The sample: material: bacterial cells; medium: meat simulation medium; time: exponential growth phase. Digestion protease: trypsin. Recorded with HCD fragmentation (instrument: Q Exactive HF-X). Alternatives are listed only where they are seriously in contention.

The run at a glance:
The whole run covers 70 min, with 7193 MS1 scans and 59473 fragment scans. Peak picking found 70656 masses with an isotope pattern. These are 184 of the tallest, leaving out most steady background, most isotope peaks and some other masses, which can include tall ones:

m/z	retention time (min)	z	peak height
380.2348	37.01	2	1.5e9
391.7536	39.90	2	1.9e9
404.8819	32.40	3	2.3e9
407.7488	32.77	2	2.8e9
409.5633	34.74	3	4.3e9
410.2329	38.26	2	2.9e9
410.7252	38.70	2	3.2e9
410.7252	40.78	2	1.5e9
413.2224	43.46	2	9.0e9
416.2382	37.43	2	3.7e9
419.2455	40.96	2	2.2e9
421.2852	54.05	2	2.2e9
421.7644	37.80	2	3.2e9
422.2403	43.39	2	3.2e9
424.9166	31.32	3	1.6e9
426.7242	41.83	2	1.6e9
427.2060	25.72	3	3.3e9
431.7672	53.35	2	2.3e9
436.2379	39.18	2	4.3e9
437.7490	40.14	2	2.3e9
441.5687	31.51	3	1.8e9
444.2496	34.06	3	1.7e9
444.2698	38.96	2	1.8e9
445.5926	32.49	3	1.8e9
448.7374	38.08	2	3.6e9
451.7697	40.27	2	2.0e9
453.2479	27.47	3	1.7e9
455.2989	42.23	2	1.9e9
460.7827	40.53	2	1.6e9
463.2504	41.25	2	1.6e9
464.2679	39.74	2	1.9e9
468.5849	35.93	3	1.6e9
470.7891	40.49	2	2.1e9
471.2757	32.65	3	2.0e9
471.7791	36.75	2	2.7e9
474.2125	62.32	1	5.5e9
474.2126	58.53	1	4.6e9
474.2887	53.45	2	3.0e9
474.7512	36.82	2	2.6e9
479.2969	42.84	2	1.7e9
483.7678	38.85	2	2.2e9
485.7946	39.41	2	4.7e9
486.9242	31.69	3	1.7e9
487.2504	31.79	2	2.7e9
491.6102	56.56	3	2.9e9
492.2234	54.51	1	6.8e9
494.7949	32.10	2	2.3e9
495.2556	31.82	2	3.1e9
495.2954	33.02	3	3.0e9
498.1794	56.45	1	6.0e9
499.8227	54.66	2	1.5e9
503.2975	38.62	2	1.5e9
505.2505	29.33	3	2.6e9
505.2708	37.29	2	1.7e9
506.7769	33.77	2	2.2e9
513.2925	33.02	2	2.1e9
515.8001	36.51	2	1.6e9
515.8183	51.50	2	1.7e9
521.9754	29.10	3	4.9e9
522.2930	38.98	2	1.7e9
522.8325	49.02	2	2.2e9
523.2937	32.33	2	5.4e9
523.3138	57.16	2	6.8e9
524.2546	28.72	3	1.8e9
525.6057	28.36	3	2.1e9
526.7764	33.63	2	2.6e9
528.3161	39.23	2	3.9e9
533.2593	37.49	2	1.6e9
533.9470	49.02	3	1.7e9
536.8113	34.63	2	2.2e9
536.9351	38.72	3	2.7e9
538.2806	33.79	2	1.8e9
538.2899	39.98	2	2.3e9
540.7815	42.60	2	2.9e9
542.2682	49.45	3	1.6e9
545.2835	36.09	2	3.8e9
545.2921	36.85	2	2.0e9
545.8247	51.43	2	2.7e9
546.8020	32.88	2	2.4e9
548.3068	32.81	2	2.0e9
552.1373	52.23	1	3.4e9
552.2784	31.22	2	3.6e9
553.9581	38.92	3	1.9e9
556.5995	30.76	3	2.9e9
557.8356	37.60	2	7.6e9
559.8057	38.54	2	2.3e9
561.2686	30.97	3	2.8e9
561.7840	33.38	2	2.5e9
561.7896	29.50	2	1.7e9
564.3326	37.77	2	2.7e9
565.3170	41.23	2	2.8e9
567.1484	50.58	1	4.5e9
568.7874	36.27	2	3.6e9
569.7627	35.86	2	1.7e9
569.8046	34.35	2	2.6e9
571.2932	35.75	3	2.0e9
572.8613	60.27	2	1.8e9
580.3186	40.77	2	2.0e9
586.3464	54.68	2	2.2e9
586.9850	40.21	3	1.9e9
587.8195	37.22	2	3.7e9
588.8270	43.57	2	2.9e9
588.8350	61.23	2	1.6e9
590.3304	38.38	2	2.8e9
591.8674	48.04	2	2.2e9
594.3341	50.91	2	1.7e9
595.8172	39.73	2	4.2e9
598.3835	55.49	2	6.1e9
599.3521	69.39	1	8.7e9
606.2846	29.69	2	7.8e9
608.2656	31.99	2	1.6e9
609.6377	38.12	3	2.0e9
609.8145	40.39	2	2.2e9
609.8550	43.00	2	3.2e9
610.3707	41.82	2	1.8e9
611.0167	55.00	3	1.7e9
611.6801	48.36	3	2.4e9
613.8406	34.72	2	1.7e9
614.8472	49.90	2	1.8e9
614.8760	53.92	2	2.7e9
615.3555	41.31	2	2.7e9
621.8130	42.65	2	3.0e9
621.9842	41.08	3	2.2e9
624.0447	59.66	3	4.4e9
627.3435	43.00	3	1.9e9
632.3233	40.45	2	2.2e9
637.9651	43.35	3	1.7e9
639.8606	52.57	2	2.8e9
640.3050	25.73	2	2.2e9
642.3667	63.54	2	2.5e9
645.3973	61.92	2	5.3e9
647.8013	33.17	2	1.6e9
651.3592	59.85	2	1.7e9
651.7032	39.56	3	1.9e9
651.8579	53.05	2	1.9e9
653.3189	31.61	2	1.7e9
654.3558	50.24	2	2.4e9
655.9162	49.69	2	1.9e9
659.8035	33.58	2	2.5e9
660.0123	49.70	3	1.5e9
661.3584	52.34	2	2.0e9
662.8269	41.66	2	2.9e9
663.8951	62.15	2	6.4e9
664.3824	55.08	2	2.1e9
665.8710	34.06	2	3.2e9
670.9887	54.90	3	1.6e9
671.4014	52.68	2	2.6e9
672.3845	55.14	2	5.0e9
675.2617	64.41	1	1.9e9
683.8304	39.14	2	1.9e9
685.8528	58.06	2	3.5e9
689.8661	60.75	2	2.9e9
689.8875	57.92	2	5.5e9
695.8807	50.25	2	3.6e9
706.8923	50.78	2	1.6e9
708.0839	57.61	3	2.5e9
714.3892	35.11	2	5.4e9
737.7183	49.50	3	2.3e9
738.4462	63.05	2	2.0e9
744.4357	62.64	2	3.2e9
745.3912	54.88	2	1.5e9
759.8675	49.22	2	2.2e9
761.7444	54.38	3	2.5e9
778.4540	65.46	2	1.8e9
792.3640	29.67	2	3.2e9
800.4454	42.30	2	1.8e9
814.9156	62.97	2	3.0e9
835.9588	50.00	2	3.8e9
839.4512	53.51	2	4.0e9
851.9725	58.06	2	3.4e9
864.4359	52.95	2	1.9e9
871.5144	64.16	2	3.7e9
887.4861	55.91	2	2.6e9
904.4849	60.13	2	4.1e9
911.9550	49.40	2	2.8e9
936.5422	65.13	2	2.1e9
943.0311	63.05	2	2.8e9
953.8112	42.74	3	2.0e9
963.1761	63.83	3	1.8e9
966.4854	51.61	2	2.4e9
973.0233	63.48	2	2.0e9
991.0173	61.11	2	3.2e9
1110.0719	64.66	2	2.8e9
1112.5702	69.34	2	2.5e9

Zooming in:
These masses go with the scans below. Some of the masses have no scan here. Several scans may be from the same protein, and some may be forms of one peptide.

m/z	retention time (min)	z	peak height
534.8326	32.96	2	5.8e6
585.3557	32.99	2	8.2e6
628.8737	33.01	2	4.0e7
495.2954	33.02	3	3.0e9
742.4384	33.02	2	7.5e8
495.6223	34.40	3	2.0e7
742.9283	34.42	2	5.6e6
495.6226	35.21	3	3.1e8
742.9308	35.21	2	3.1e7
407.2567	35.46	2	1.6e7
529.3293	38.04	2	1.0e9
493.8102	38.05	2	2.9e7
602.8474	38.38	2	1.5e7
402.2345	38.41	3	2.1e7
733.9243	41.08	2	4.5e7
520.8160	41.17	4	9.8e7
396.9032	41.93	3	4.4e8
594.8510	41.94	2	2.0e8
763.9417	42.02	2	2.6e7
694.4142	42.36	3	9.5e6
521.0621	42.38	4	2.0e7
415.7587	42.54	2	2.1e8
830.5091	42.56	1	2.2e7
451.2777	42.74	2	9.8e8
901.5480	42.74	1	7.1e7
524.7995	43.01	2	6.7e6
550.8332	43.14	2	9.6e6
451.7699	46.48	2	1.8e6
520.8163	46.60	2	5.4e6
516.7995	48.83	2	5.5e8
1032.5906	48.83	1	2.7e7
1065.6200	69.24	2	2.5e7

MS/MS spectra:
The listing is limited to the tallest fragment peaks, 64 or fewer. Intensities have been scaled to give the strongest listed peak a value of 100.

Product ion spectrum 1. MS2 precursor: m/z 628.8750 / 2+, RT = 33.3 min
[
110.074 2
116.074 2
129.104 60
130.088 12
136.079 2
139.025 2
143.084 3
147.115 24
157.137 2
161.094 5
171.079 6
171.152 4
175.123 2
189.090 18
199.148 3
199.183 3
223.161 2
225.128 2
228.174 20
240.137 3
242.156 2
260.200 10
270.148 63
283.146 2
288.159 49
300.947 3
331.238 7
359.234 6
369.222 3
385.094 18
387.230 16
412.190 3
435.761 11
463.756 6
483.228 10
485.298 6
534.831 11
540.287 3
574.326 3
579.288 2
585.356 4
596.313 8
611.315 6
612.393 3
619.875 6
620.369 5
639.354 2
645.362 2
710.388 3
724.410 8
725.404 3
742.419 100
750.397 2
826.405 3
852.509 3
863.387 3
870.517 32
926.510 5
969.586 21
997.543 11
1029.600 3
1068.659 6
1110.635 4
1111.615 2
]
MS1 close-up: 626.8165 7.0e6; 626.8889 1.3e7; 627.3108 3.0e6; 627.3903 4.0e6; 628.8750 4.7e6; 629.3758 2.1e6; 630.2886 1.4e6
Peptide call: STVVKPANEAIK
Confidence: 99%
Ion assignments:
147.115 y1
260.200 y2
331.238 y3
574.326 y5
645.362 y6
742.419 y7
870.517 y8
435.761 y8²⁺
969.586 y9
485.298 y9²⁺
1068.659 y10
534.831 y10²⁺
585.356 y11²⁺
189.090 b2
288.159 b3
387.230 b4
926.510 b9
463.756 b9²⁺
997.543 b10
1110.635 b11
129.104 y1-H2O
130.088 y1-NH3
724.410 y7-H2O
852.509 y8-H2O
171.079 b2-H2O
270.148 b3-H2O
369.222 b4-H2O
161.094 a2
359.234 a4
171.152 int VV-CO
199.148 int VV
228.174 int VK
283.146 int PAN
412.190 int PANE
483.228 int PANEA
596.313 int PANEAI

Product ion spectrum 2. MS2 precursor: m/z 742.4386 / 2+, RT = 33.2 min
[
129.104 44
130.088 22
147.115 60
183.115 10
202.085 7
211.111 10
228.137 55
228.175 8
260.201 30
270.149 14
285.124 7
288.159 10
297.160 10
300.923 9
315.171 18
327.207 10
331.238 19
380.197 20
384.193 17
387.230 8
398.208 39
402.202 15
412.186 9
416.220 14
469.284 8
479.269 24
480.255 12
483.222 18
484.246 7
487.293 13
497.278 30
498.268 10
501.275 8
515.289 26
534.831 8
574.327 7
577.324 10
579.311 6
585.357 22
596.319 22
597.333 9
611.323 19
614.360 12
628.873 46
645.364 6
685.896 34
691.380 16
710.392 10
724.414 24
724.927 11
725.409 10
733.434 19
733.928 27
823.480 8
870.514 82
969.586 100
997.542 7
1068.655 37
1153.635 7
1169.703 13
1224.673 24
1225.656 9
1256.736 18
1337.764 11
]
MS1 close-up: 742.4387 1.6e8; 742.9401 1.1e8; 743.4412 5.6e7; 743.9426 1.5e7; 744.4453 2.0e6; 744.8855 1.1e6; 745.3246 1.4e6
Against scan 1, the neutral mass is about 227.13 Da heavier. The two peak together, so the shorter may have broken off the longer in the ion source. The peaks in common include scan 1's y3, y5, y6, y8, y9, y10, y10²⁺ and y11²⁺. Shifted by that mass, divided by the ion's charge: that scan's b2 to 416.220 (b4 here), b3 to 515.289 (b5 here), b4 to 614.360 (b6 here), b9 to 1153.635 (b11 here), b9²⁺ to 577.324 (b11²⁺ here).
Peptide call: LNSTVVKPANEAIK
Confidence: 99%
Ion assignments:
147.115 y1
260.201 y2
331.238 y3
574.327 y5
645.364 y6
870.514 y8
969.586 y9
1068.655 y10
534.831 y10²⁺
1169.703 y11
585.357 y11²⁺
1256.736 y12
628.873 y12²⁺
685.896 y13²⁺
228.137 b2
315.171 b3
416.220 b4
515.289 b5
614.360 b6
1153.635 b11
577.324 b11²⁺
1224.673 b12
1337.764 b13
129.104 y1-H2O
130.088 y1-NH3
724.414 y7-H2O
211.111 b2-NH3
297.160 b3-H2O
398.208 b4-H2O
497.278 b5-H2O
597.333 b6-NH3
487.293 a5
733.434 prec-H2O²⁺
733.928 prec-NH3²⁺
202.085 int NS
228.175 int VK
270.149 int STV-H2O
288.159 int STV
387.230 int STVV
402.202 int NSTV
412.186 int PANE

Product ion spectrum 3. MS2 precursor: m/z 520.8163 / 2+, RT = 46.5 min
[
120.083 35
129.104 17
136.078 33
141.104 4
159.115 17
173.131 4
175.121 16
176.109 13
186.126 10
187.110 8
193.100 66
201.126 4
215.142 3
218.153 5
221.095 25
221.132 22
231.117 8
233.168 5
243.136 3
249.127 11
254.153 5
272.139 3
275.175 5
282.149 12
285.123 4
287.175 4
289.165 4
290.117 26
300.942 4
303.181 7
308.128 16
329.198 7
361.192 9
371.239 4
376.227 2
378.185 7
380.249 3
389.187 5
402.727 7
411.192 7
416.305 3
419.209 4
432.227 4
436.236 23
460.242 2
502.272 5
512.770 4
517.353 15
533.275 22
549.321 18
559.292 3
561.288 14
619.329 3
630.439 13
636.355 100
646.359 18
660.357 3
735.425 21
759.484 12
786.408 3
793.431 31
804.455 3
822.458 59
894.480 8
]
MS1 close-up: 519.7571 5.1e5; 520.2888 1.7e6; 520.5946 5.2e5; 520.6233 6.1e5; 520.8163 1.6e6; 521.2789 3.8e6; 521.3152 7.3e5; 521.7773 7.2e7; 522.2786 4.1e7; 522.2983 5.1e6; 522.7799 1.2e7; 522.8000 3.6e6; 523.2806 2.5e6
Peptide call: AN[-17.0265]LEITLKR
Confidence: 40%
Ion assignments:
175.121 y1
416.305 y3
517.353 y4
630.439 y5
759.484 y6
380.249 y6²⁺
282.149 b3
411.192 b4
371.239 y6-H2O²⁺
254.153 a3

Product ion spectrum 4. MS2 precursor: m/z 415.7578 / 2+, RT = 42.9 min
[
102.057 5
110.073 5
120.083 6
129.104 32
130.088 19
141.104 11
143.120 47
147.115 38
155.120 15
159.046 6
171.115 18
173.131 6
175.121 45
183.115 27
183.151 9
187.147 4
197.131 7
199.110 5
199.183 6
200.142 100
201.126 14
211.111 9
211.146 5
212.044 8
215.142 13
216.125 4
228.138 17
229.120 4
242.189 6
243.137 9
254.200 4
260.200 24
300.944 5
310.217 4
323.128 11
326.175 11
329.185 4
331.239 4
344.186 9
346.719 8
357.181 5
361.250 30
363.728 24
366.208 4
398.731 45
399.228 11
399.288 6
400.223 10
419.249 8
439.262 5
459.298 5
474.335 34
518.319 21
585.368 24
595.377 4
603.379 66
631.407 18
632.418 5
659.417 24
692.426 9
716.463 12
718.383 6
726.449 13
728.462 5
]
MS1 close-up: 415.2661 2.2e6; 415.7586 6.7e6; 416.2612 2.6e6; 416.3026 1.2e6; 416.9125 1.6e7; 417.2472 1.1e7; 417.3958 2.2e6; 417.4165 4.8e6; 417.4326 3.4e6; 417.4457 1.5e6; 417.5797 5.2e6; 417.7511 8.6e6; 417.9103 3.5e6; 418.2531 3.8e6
Peptide call: NLEITLK
Confidence: 99%
Ion assignments:
147.115 y1
260.200 y2
361.250 y3
474.335 y4
603.379 y5
716.463 y6
228.138 b2
357.181 b3
129.104 y1-H2O
130.088 y1-NH3
242.189 y2-H2O
585.368 y5-H2O
211.111 b2-NH3
200.142 a2
329.185 a3
326.175 int EIT-H2O
344.186 int EIT
102.057 Imm-E

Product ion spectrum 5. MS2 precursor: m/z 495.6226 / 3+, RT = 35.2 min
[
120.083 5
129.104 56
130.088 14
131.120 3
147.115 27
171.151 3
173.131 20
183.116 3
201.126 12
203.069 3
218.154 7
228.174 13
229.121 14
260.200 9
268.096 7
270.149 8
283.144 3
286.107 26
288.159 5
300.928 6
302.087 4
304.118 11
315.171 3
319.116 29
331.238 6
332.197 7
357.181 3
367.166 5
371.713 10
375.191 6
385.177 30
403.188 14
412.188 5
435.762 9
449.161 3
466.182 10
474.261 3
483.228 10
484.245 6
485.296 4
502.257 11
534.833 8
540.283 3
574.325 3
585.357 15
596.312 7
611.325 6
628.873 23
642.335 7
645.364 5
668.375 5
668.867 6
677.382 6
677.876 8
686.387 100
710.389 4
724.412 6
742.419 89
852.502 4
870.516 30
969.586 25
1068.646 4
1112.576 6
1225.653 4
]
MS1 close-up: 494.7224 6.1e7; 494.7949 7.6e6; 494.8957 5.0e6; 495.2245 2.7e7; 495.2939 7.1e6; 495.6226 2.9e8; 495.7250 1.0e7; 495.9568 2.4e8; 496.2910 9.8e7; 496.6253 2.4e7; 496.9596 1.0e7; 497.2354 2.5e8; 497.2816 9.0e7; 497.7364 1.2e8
Compared with scan 2, this peptide measures about 0.98 Da heavier. The peaks in common include scan 2's y5, y6, y8, y9, y10, y10²⁺, y11²⁺ and y12²⁺. Shifted by that mass, divided by the ion's charge: that scan's b2 to 229.121, b12 to 1225.653, y13²⁺ to 686.387.
Peptide call: LN[+0.9840]STVVKPANEAIK
Confidence: 99%
Ion assignments:
147.115 y1
260.200 y2
331.238 y3
574.325 y5
645.364 y6
742.419 y7
371.713 y7²⁺
870.516 y8
435.762 y8²⁺
969.586 y9
485.296 y9²⁺
1068.646 y10
534.833 y10²⁺
585.357 y11²⁺
628.873 y12²⁺
686.387 y13²⁺
229.121 b2
1225.653 b12
129.104 y1-H2O
130.088 y1-NH3
724.412 y7-H2O
852.502 y8-H2O
677.382 y13-H2O²⁺
677.876 y13-NH3²⁺
201.126 a2
288.159 a3
203.069 int N[+0.9840]S
228.174 int VK
283.144 int PAN
286.107 int N[+0.9840]ST-H2O
304.118 int N[+0.9840]ST
403.188 int N[+0.9840]STV
412.188 int PANE
483.228 int PANEA
596.312 int PANEAI

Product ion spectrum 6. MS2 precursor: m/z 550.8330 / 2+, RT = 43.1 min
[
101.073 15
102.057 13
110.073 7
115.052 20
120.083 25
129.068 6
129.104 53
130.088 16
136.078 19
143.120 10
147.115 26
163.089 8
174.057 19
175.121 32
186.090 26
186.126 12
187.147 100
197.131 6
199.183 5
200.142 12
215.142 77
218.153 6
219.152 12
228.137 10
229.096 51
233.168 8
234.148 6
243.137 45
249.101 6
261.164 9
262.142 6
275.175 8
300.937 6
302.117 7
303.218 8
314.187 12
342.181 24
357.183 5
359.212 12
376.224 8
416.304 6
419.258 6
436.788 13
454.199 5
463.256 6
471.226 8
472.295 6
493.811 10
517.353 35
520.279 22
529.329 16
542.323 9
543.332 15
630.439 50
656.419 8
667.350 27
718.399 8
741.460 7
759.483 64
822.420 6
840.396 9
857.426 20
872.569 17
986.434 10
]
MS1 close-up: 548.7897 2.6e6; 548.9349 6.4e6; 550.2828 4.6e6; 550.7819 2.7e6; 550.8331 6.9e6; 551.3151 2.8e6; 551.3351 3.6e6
Peptide call: [+43.0058]-ANLEITLKR
Confidence: 85%
Ion assignments:
175.121 y1
303.218 y2
416.304 y3
517.353 y4
630.439 y5
759.483 y6
872.569 y7
436.788 y7²⁺
493.811 y8²⁺
115.052 b1
229.096 b2
342.181 b3
471.226 b4
454.199 b4-NH3
667.350 b6-H2O
314.187 a3
542.323 prec-NH3²⁺
357.183 int NLE
102.057 Imm-E

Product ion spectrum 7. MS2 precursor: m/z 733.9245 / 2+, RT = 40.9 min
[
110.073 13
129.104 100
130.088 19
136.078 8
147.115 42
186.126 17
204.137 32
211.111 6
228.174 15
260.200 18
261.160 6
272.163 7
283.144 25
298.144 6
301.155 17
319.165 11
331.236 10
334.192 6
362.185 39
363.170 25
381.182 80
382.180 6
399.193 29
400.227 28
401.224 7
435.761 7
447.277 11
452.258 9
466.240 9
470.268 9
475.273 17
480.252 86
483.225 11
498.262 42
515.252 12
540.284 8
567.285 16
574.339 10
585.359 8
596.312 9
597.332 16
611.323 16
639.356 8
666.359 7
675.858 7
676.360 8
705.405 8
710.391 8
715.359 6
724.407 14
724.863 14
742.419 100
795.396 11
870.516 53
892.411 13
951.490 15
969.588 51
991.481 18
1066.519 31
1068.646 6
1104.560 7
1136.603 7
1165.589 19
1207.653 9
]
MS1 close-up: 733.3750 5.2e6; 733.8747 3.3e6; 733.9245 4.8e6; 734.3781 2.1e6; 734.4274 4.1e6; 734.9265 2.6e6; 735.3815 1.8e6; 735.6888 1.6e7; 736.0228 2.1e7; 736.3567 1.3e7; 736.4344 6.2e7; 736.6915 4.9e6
Relative to scan 2, this peptide measures about 17.03 Da lighter. The peaks in common include that scan's y1, y2, y3, y8, y9, y10 and y11²⁺. Moved by the same mass: scan 2's b2 to 211.111, b3 to 298.144, b4 to 399.193, b5 to 498.262, b6 to 597.332.
Peptide call: LN[-17.0265]STVVKPANEAIK
Confidence: 70%
Ion assignments:
147.115 y1
260.200 y2
331.236 y3
742.419 y7
870.516 y8
435.761 y8²⁺
969.588 y9
1068.646 y10
585.359 y11²⁺
211.111 b2
298.144 b3
399.193 b4
498.262 b5
597.332 b6
1136.603 b11
1207.653 b12
129.104 y1-H2O
130.088 y1-NH3
724.407 y7-H2O
381.182 b4-H2O
480.252 b5-H2O
470.268 a5
228.174 int VK
283.144 int PAN
483.225 int PANEA
596.312 int PANEAI

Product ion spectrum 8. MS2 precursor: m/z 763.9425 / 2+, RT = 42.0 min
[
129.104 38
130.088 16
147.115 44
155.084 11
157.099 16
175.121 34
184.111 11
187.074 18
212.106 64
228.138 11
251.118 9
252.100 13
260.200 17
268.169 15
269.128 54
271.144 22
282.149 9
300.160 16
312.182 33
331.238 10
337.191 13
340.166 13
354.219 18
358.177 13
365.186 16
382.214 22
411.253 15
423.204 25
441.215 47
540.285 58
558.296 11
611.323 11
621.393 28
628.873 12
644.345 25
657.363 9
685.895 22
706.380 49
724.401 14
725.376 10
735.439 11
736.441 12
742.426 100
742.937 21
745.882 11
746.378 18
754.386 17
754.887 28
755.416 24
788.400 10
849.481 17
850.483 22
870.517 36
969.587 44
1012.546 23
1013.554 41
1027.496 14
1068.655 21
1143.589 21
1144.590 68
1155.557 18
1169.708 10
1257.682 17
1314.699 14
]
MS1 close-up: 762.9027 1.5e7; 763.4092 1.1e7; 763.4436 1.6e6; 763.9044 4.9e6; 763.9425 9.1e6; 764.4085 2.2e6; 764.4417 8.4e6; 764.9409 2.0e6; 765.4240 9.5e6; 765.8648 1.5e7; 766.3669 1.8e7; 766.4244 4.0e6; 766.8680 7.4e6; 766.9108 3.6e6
Against scan 2, the neutral mass is about 43.01 Da heavier. Recurring here: that scan's y2, y3, y8, y9, y10, y11, y12²⁺ and y13²⁺. Moved by the same mass: that scan's b2 to 271.144, b3 to 358.177, b5 to 558.296, b6 to 657.363.
Peptide call: [+43.0058]-LNSTVVKPANEAIK
Confidence: 90%
Ion assignments:
147.115 y1
260.200 y2
331.238 y3
742.426 y7
870.517 y8
969.587 y9
1068.655 y10
1169.708 y11
628.873 y12²⁺
685.895 y13²⁺
157.099 b1
271.144 b2
358.177 b3
558.296 b5
657.363 b6
130.088 y1-NH3
340.166 b3-H2O
441.215 b4-H2O
540.285 b5-H2O
129.104 a1

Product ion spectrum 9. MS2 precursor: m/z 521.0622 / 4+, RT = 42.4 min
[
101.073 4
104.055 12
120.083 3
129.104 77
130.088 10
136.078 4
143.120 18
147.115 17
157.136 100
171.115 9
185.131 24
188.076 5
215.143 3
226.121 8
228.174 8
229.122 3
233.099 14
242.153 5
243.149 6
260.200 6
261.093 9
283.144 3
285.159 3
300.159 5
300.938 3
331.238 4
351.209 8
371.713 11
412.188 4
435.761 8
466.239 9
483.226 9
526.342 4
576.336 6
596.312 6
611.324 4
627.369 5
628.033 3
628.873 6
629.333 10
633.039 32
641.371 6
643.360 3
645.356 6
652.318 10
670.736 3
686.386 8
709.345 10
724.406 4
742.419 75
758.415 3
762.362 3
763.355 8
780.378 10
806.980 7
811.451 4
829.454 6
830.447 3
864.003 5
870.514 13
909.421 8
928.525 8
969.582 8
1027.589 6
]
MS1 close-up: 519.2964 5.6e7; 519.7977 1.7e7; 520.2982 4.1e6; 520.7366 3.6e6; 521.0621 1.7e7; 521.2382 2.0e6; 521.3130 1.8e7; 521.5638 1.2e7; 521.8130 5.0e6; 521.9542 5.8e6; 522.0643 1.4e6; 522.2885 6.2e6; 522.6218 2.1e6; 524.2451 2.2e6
Relative to scan 5, this peptide measures about 596.37 Da heavier. Recurring here: that scan's y3, y7, y7²⁺, y8, y8²⁺, y9, y12²⁺ and y13²⁺.
Peptide call: ALGLNKLN[+0.9840]STVVKPANEAIK
Confidence: 95%
Ion assignments:
147.115 y1
260.200 y2
331.238 y3
742.419 y7
371.713 y7²⁺
870.514 y8
435.761 y8²⁺
969.582 y9
628.873 y12²⁺
686.386 y13²⁺
806.980 y15²⁺
864.003 y16²⁺
576.336 y16³⁺
633.039 y18³⁺
670.736 y19³⁺
185.131 b2
242.153 b3
129.104 y1-H2O
130.088 y1-NH3
724.406 y7-H2O
157.136 a2
143.120 int LG-CO
171.115 int LG
228.174 int VK
229.122 int LN[+0.9840]
243.149 int NK
283.144 int PAN
285.159 int GLN
412.188 int PANE
483.226 int PANEA
596.312 int PANEAI

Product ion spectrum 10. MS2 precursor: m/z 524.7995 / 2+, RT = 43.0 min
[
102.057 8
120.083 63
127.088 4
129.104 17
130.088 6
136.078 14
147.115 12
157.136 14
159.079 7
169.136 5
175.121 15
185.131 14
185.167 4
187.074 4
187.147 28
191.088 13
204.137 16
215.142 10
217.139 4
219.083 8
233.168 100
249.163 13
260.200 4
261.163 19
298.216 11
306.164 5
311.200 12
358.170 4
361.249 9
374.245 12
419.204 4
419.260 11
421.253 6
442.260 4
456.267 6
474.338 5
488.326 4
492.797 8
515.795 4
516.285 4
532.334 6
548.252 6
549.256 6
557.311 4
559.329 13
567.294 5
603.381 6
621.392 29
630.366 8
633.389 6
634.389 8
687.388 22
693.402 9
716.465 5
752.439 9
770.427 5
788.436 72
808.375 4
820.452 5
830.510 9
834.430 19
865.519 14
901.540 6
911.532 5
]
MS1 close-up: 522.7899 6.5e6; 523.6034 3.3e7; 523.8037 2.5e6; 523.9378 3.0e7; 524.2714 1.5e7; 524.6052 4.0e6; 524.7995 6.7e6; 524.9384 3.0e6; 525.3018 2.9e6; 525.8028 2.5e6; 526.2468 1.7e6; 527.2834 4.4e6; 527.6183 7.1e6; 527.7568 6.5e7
Relative to scan 4, this peptide measures about 218.08 Da heavier. Recurring here: that scan's y1, y2, y3, y4, y5 and y6.
Peptide call: M[+15.9949]ANLEITLK
Confidence: 90%
Ion assignments:
147.115 y1
260.200 y2
361.249 y3
474.338 y4
603.381 y5
716.465 y6
830.510 y7
901.540 y8
219.083 b2
129.104 y1-H2O
130.088 y1-NH3
191.088 a2
492.797 prec-CH4SO²⁺
515.795 prec-H2O²⁺
516.285 prec-NH3²⁺
102.057 Imm-E

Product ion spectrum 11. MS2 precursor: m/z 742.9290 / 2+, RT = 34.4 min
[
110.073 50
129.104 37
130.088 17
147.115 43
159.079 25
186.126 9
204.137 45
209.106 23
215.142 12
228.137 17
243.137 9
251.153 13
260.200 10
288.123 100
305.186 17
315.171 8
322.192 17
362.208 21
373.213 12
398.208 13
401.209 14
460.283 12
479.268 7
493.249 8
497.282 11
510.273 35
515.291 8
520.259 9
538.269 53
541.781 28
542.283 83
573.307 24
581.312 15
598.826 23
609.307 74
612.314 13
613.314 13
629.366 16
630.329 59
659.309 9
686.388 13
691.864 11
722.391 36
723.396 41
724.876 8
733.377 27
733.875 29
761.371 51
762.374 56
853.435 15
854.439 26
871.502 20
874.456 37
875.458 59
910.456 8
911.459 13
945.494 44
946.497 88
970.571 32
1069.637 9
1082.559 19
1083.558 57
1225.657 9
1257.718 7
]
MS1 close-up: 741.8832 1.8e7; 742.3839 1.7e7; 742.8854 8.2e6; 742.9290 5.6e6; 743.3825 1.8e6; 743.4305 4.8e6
The same neutral mass as scan 5, in a different charge state. A modification may sit on another residue here, which would move the fragments between the two sites. The peaks in common include that scan's b12, y1, y2 and y13²⁺.
Peptide call: LNSTVVKPAN[+0.9840]EAIK
Confidence: 85%
Ion assignments:
147.115 y1
260.200 y2
460.283 y4
871.502 y8
970.571 y9
1069.637 y10
1257.718 y12
629.366 y12²⁺
686.388 y13²⁺
228.137 b2
315.171 b3
515.291 b5
1225.657 b12
129.104 y1-H2O
130.088 y1-NH3
398.208 b4-H2O
497.282 b5-H2O

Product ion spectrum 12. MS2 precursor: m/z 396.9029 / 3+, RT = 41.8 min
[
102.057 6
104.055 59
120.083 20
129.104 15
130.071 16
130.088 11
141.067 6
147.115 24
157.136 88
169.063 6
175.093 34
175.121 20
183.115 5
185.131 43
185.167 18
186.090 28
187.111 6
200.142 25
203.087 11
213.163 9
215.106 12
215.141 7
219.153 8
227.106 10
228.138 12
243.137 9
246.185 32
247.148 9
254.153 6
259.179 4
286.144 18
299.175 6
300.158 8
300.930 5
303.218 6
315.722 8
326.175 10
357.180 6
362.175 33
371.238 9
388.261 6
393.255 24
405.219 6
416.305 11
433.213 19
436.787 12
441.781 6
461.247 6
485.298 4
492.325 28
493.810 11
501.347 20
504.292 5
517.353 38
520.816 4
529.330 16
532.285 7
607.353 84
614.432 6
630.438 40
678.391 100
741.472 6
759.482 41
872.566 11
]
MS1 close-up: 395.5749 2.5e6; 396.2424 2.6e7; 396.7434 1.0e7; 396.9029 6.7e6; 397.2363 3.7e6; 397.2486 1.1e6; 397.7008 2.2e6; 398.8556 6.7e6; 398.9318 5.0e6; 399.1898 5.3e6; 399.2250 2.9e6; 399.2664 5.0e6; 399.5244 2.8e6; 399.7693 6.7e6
Relative to scan 6, this peptide measures about 88.04 Da heavier. Shared peaks include scan 6's y2, y3, y4, y5, y6, y7, y7²⁺ and y8²⁺. Moved by the same mass: scan 6's b1 to 203.087 (b2 here).
Peptide call: MANLEITLKR
Confidence: 99%
Ion assignments:
175.121 y1
303.218 y2
416.305 y3
517.353 y4
259.179 y4²⁺
630.438 y5
315.722 y5²⁺
759.482 y6
872.566 y7
436.787 y7²⁺
493.810 y8²⁺
529.330 y9²⁺
203.087 b2
200.142 y3-NH3²⁺
741.472 y6-H2O
371.238 y6-H2O²⁺
485.298 y8-NH3²⁺
520.816 y9-NH3²⁺
175.093 a2
299.175 int ANL
357.180 int NLE
102.057 Imm-E
104.055 Imm-M
Likely interfering peptide: LADVFVK (2+), giving y1 147.115, b2 185.131, y2 246.185, b3 300.158, y3 393.255, y4 492.325, y5 607.353, y6 678.391

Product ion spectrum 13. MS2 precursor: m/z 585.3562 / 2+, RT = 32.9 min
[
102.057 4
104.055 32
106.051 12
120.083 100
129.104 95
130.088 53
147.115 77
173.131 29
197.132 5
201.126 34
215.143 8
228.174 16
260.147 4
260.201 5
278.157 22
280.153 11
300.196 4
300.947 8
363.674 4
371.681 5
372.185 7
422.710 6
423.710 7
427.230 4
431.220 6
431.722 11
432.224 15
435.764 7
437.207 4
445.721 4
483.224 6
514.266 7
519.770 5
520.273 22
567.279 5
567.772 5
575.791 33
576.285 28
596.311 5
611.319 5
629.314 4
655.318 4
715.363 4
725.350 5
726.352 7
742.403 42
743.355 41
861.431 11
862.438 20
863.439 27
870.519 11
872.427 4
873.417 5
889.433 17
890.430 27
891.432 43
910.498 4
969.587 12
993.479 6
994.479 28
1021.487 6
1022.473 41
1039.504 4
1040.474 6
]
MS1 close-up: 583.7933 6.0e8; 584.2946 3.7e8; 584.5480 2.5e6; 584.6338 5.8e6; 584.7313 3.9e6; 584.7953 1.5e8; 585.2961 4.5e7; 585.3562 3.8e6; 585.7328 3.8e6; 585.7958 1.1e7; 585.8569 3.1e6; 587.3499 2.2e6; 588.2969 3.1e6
Against scan 1, this peptide measures about 87.04 Da lighter. The two peak together, so the shorter may have broken off the longer in the ion source. Shared peaks include scan 1's y1, y2, y8, y8²⁺ and y9. Shifted by that mass: scan 1's b3 to 201.126 (b2 here), b4 to 300.196 (b3 here).
Peptide call: TVVKPANEAIK
Confidence: 99%
Ion assignments:
147.115 y1
260.201 y2
870.519 y8
435.764 y8²⁺
969.587 y9
201.126 b2
300.196 b3
129.104 y1-H2O
130.088 y1-NH3
173.131 a2
483.224 int PANEA
596.311 int PANEAI
102.057 Imm-E

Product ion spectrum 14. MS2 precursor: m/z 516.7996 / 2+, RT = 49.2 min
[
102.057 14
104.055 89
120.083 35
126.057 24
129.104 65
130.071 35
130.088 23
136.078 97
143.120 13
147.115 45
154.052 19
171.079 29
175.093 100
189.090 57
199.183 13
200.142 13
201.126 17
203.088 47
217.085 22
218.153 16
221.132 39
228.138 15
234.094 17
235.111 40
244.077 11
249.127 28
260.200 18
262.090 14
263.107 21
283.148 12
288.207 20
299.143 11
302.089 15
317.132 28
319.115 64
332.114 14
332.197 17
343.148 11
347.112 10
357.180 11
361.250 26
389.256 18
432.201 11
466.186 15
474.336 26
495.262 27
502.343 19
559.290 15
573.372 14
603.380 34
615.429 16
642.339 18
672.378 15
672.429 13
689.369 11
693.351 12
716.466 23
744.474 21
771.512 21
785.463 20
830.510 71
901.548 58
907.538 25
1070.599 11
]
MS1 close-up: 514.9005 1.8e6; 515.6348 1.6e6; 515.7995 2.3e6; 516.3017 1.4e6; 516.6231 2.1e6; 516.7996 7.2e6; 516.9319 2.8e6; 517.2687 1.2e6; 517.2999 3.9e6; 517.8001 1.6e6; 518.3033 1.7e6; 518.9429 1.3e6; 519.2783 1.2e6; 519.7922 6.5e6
Against scan 10, this peptide measures about 16.00 Da lighter. Shared peaks include that scan's y1, y2, y3, y4, y5, y6, y7 and y8. Shifted by that mass: scan 10's b2 to 203.088.
Peptide call: MANLEITLK
Confidence: 99%
Ion assignments:
147.115 y1
260.200 y2
361.250 y3
474.336 y4
603.380 y5
716.466 y6
830.510 y7
901.548 y8
203.088 b2
317.132 b3
129.104 y1-H2O
130.088 y1-NH3
175.093 a2
357.180 int NLE
102.057 Imm-E
104.055 Imm-M
Likely interfering peptide: SEDFYYEILNKK (3+), giving b2 217.085, b3 332.114, y3 389.256, y4 502.343, y5 615.429, y6 744.474, y7 907.538, y8 1070.599

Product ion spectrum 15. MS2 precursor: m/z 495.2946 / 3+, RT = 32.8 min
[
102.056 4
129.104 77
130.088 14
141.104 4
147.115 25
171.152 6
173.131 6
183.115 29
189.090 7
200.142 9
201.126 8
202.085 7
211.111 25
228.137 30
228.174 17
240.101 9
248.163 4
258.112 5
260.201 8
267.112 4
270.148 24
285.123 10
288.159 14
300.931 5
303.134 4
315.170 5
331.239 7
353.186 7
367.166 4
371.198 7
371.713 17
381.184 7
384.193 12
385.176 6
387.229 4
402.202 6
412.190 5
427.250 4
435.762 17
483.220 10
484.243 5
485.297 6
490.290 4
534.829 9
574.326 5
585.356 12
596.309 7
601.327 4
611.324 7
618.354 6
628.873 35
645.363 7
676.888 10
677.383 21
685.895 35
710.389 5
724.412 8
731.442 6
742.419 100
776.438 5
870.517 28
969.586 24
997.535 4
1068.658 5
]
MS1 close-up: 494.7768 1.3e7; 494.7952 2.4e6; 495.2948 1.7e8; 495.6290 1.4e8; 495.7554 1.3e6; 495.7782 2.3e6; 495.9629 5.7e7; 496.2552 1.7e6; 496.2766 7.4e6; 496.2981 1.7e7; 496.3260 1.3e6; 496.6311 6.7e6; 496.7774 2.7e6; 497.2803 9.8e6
The same neutral mass as scan 2, at another charge and at about the same time. Recurring here: that scan's y6, y8, y9, y10, y10²⁺, y11²⁺, y12²⁺ and y13²⁺.
Peptide call: LNSTVVKPANEAIK
Confidence: 99%
Ion assignments:
147.115 y1
260.201 y2
331.239 y3
574.326 y5
645.363 y6
742.419 y7
371.713 y7²⁺
870.517 y8
435.762 y8²⁺
969.586 y9
485.297 y9²⁺
1068.658 y10
534.829 y10²⁺
585.356 y11²⁺
628.873 y12²⁺
685.895 y13²⁺
228.137 b2
315.170 b3
129.104 y1-H2O
130.088 y1-NH3
724.412 y7-H2O
427.250 y8-NH3²⁺
676.888 y13-H2O²⁺
677.383 y13-NH3²⁺
211.111 b2-NH3
200.142 a2
173.131 int TV-CO
183.115 int TV-H2O
189.090 int ST
201.126 int TV
202.085 int NS
228.174 int VK
270.148 int STV-H2O
285.123 int NST-H2O
288.159 int STV
303.134 int NST
387.229 int STVV
402.202 int NSTV
412.190 int PANE
596.309 int PANEAI
102.056 Imm-E

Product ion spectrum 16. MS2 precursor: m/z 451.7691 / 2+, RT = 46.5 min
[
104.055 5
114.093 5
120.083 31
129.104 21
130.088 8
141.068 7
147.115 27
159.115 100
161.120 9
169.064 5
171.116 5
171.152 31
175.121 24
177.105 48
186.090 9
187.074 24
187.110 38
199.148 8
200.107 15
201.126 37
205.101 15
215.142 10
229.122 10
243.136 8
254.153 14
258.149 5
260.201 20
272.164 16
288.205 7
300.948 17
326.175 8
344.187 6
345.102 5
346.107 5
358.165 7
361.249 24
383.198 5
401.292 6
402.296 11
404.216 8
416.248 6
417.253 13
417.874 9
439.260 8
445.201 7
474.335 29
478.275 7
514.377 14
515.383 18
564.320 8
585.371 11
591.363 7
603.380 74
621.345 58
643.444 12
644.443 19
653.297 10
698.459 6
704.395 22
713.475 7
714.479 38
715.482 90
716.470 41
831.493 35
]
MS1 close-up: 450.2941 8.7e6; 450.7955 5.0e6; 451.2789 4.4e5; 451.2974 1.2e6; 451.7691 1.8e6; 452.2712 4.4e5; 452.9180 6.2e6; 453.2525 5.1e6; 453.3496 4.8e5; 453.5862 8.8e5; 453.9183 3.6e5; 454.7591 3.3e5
Against scan 4, the neutral mass is about 72.02 Da heavier. Recurring here: scan 4's y1, y2, y3, y4, y5 and y6.
Peptide call: AN[+0.9840]LEITLK
Confidence: 99%
Ion assignments:
147.115 y1
260.201 y2
361.249 y3
474.335 y4
603.380 y5
716.470 y6
831.493 y7
416.248 y7²⁺
187.074 b2
129.104 y1-H2O
130.088 y1-NH3
585.371 y5-H2O
698.459 y6-H2O
169.064 b2-H2O
272.164 a3
326.175 int EIT-H2O
344.187 int EIT
358.165 int N[+0.9840]LE

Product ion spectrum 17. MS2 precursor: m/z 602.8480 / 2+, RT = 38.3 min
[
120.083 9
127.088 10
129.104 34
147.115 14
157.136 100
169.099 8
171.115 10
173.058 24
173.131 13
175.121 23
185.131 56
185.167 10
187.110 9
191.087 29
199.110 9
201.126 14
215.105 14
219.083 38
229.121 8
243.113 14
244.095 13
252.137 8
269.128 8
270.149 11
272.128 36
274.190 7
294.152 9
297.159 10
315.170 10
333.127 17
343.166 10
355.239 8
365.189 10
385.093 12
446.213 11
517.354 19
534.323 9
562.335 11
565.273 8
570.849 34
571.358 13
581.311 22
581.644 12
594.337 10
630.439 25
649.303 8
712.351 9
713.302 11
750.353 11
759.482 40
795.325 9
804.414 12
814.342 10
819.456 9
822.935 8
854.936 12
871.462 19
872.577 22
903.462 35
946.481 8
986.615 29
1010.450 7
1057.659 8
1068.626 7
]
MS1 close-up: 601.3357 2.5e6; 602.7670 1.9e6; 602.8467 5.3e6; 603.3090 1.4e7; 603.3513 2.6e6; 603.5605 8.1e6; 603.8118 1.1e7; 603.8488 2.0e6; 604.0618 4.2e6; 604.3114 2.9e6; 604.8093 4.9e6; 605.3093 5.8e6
Against scan 12, the neutral mass is about 15.99 Da heavier. Shared peaks include scan 12's y1, y4, y5 and y6. Moved by the same mass: that scan's b2 to 219.083.
Peptide call: M[+15.9949]ANLEITLKR
Confidence: 99%
Ion assignments:
175.121 y1
517.354 y4
630.439 y5
759.482 y6
986.615 y8
1057.659 y9
219.083 b2
333.127 b3
446.213 b4
269.128 b3-CH4SO
191.087 a2
570.849 prec-CH4SO²⁺
594.337 prec-NH3²⁺

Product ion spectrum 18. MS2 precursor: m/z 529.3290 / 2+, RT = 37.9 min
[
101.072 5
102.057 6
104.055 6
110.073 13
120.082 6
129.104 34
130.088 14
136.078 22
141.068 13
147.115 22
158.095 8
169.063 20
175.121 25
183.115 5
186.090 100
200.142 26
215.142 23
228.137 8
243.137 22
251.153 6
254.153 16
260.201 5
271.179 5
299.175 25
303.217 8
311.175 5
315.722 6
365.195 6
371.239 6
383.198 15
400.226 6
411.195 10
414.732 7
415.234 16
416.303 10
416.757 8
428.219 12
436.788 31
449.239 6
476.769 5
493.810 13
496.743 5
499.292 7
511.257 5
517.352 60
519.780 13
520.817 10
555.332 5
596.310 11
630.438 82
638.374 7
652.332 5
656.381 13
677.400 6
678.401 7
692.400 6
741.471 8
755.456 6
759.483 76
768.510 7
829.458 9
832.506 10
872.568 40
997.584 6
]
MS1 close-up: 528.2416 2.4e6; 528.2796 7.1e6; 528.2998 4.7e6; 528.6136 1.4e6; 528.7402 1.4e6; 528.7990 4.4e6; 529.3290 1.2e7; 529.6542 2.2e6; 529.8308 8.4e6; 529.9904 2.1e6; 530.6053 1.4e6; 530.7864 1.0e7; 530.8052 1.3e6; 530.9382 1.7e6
Against scan 6, the neutral mass is about 43.01 Da lighter. The peaks in common include that scan's y2, y3, y4, y5, y6, y7, y7²⁺ and y8²⁺. Shifted by that mass: scan 6's b2 to 186.090, b3 to 299.175, b4 to 428.219.
Peptide call: ANLEITLKR
Confidence: 99%
Ion assignments:
175.121 y1
303.217 y2
416.303 y3
517.352 y4
630.438 y5
315.722 y5²⁺
759.483 y6
872.568 y7
436.788 y7²⁺
493.810 y8²⁺
186.090 b2
299.175 b3
428.219 b4
741.471 y6-H2O
371.239 y6-H2O²⁺
169.063 b2-NH3
411.195 b4-NH3
158.095 a2
271.179 a3
400.226 a4
520.817 prec-NH3²⁺
200.142 int NL-CO
215.142 int IT
228.137 int NL
243.137 int LE
102.057 Imm-E

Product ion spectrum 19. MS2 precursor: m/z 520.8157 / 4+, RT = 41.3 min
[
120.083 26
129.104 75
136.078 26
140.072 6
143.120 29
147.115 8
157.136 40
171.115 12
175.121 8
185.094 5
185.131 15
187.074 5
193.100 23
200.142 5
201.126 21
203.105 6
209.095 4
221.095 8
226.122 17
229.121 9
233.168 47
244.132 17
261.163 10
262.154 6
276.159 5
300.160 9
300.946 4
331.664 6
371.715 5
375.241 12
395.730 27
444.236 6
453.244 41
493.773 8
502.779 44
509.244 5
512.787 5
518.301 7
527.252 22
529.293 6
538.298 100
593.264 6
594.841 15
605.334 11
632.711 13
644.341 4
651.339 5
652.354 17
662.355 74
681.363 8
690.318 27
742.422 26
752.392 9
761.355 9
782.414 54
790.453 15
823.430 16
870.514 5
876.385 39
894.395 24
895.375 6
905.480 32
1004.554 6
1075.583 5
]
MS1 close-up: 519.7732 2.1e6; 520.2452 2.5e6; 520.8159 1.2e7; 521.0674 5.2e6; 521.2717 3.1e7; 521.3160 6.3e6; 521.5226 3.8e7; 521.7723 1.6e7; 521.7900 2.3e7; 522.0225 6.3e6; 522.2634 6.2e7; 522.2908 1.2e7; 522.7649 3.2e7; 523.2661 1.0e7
Compared with scan 9, the neutral mass is about 0.99 Da lighter. The peaks in common include that scan's b2, y1, y7, y7²⁺ and y8. Shifted by that mass, divided by the ion's charge: that scan's y18³⁺ to 632.711.
Peptide call: ALGLNKLNSTVVKPANEAIK
Confidence: 60%
Ion assignments:
147.115 y1
742.422 y7
371.715 y7²⁺
870.514 y8
632.711 y18³⁺
185.131 b2
129.104 y1-H2O
157.136 a2
Likely interfering peptide: ETAKDYADIAVDKGTEISR (4+), giving y1 175.121, y2 262.154, y3 375.241, y5 605.334, y6 662.355, y7 790.453, b8 894.395, y8 905.480, y9 1004.554, y10 1075.583

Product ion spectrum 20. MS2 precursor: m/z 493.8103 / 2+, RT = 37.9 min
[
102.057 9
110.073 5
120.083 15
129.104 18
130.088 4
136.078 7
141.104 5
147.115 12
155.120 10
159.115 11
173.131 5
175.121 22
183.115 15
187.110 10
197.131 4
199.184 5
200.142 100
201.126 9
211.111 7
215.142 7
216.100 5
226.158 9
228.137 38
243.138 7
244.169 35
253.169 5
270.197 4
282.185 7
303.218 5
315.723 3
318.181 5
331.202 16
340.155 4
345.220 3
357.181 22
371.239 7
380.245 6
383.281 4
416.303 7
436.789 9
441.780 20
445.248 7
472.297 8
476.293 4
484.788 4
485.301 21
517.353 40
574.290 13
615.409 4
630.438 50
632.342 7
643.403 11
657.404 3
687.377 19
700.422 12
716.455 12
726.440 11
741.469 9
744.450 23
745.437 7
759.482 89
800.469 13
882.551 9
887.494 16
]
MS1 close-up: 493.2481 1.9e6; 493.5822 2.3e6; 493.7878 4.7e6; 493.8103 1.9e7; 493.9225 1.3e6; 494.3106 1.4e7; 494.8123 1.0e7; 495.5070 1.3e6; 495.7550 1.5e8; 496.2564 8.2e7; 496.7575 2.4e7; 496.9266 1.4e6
Compared with scan 18, the neutral mass is about 71.04 Da lighter. The two peak together, so the shorter may have broken off the longer in the ion source. Recurring here: that scan's y1, y2, y3, y4, y5, y5²⁺, y6 and y7²⁺. Shifted by that mass: that scan's b3 to 228.137 (b2 here), b4 to 357.181 (b3 here).
Peptide call: NLEITLKR
Confidence: 99%
Ion assignments:
175.121 y1
303.218 y2
416.303 y3
517.353 y4
630.438 y5
315.723 y5²⁺
759.482 y6
380.245 y6²⁺
436.789 y7²⁺
228.137 b2
357.181 b3
741.469 y6-H2O
371.239 y6-H2O²⁺
211.111 b2-NH3
340.155 b3-NH3
200.142 a2
485.301 prec-NH3²⁺
197.131 int IT-H2O
215.142 int IT
243.138 int LE
102.057 Imm-E

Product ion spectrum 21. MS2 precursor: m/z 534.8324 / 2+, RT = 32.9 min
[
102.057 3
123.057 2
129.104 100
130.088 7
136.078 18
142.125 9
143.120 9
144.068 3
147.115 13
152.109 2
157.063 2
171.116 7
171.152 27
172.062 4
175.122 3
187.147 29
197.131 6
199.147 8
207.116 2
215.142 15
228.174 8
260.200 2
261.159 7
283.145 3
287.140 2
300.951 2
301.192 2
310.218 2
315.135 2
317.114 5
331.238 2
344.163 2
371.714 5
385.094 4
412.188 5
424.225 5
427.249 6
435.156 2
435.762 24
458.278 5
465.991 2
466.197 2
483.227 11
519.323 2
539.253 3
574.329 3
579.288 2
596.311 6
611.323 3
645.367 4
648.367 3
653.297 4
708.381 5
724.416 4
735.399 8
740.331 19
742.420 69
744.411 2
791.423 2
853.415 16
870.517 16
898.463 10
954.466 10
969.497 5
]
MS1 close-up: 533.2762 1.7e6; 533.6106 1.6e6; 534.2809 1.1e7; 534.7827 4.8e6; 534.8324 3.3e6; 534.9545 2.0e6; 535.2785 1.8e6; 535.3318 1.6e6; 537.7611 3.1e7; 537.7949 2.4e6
Compared with scan 13, the neutral mass is about 101.05 Da lighter. The two peak together, so the shorter may have broken off the longer in the ion source. The peaks in common include that scan's y1, y2, y8 and y8²⁺. Shifted by that mass: scan 13's b3 to 199.147 (b2 here).
Peptide call: VVKPANEAIK
Confidence: 99%
Ion assignments:
147.115 y1
260.200 y2
331.238 y3
574.329 y5
645.367 y6
742.420 y7
371.714 y7²⁺
870.517 y8
435.762 y8²⁺
199.147 b2
129.104 y1-H2O
130.088 y1-NH3
724.416 y7-H2O
427.249 y8-NH3²⁺
310.218 b3-NH3
171.152 a2
283.145 int PAN
315.135 int ANE
412.188 int PANE
483.227 int PANEA
596.311 int PANEAI
102.057 Imm-E

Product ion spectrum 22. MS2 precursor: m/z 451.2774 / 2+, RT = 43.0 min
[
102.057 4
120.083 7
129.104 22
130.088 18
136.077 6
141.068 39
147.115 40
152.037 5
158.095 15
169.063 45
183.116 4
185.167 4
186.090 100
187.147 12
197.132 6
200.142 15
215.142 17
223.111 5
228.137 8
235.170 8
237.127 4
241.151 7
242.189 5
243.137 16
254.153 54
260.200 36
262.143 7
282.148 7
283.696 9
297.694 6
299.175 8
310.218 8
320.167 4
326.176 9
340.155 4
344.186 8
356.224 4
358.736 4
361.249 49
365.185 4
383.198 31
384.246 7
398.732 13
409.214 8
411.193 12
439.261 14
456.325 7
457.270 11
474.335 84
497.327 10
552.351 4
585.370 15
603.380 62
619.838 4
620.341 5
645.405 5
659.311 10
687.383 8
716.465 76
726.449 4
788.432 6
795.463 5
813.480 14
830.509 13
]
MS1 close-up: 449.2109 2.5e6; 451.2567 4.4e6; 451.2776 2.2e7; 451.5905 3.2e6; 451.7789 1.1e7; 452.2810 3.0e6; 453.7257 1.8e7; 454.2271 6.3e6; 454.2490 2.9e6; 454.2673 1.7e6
Against scan 16, the neutral mass is about 0.98 Da lighter. The peaks in common include scan 16's y1, y2, y3, y4, y5 and y6. Moved by the same mass: that scan's b2 to 186.090, y7 to 830.509.
Peptide call: ANLEITLK
Confidence: 99%
Ion assignments:
147.115 y1
260.200 y2
361.249 y3
474.335 y4
603.380 y5
716.465 y6
358.736 y6²⁺
830.509 y7
186.090 b2
299.175 b3
129.104 y1-H2O
130.088 y1-NH3
242.189 y2-H2O
456.325 y4-H2O
585.370 y5-H2O
813.480 y7-NH3
169.063 b2-NH3
282.148 b3-NH3
411.193 b4-NH3
158.095 a2
187.147 int IT-CO
197.132 int IT-H2O
200.142 int NL-CO
215.142 int IT
228.137 int NL
243.137 int LE
326.176 int EIT-H2O
344.186 int EIT
356.224 int LEI
457.270 int LEIT
102.057 Imm-E

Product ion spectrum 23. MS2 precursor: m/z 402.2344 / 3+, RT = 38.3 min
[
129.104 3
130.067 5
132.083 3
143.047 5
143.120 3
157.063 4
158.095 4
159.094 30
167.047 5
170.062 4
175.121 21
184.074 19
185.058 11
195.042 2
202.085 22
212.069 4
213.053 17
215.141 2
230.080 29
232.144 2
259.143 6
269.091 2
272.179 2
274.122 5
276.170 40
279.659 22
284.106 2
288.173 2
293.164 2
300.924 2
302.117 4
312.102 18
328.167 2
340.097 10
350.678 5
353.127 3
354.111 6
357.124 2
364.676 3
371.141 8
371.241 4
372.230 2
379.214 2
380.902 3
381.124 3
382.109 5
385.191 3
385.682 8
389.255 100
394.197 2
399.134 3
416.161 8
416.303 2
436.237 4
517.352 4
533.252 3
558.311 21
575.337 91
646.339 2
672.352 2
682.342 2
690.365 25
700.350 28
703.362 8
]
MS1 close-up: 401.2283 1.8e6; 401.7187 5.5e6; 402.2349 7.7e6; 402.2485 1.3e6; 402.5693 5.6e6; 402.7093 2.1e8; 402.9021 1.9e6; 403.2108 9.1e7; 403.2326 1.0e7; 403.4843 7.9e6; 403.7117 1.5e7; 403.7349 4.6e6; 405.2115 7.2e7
Peptide call: M[+15.9949]ANLEITLKR
Confidence: 50%
Ion assignments:
175.121 y1
416.303 y3
517.352 y4
158.095 y1-NH3
371.241 y6-H2O²⁺

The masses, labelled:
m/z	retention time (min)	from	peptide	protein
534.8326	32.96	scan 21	VVKPANEAIK	rpmD
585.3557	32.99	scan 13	TVVKPANEAIK	rpmD
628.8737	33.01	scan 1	STVVKPANEAIK	rpmD
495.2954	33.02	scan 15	LNSTVVKPANEAIK	rpmD
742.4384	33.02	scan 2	LNSTVVKPANEAIK	rpmD
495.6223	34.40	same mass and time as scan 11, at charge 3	LNSTVVKPAN[+0.9840]EAIK	rpmD
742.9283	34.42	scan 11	LNSTVVKPAN[+0.9840]EAIK	rpmD
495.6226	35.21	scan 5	LN[+0.9840]STVVKPANEAIK	rpmD
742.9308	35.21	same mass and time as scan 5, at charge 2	LN[+0.9840]STVVKPANEAIK	rpmD
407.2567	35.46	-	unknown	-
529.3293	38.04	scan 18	ANLEITLKR	rpmD
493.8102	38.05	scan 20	NLEITLKR	rpmD
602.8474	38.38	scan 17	M[+15.9949]ANLEITLKR	rpmD
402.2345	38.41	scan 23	M[+15.9949]ANLEITLKR (only a guess)	rpmD, if the peptide is right
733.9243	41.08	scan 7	LN[-17.0265]STVVKPANEAIK (uncertain)	rpmD, if the peptide is right
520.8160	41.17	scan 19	ALGLNKLNSTVVKPANEAIK (uncertain)	rpmD, if the peptide is right
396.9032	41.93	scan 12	MANLEITLKR	rpmD
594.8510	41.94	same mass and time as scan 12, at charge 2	MANLEITLKR	rpmD
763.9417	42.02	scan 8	[+43.0058]-LNSTVVKPANEAIK	rpmD
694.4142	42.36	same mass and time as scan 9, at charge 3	ALGLNKLN[+0.9840]STVVKPANEAIK	rpmD
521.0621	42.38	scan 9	ALGLNKLN[+0.9840]STVVKPANEAIK	rpmD
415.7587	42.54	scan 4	NLEITLK	rpmD
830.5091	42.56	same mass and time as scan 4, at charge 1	NLEITLK	rpmD
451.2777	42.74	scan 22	ANLEITLK	rpmD
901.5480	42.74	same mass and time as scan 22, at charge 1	ANLEITLK	rpmD
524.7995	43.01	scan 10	M[+15.9949]ANLEITLK	rpmD
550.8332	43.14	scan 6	[+43.0058]-ANLEITLKR	rpmD
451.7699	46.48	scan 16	AN[+0.9840]LEITLK	rpmD
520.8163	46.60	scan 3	AN[-17.0265]LEITLKR (only a guess)	rpmD, if the peptide is right
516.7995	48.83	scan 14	MANLEITLK	rpmD
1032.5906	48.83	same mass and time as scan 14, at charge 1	MANLEITLK	rpmD
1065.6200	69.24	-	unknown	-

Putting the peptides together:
- Scans 1, 2, 4, 5, 6, 8, 9, 10, 11, 12, 13, 14, 15, 16, 17, 18, 20, 21 and 22: 11 peptides of Large ribosomal subunit protein uL30 (rpmD, A0A2R7ZU34). These scans cover residues 1-10 and 25-44 of its 59 residues. Scans 3, 7, 19 and 23 may belong here too.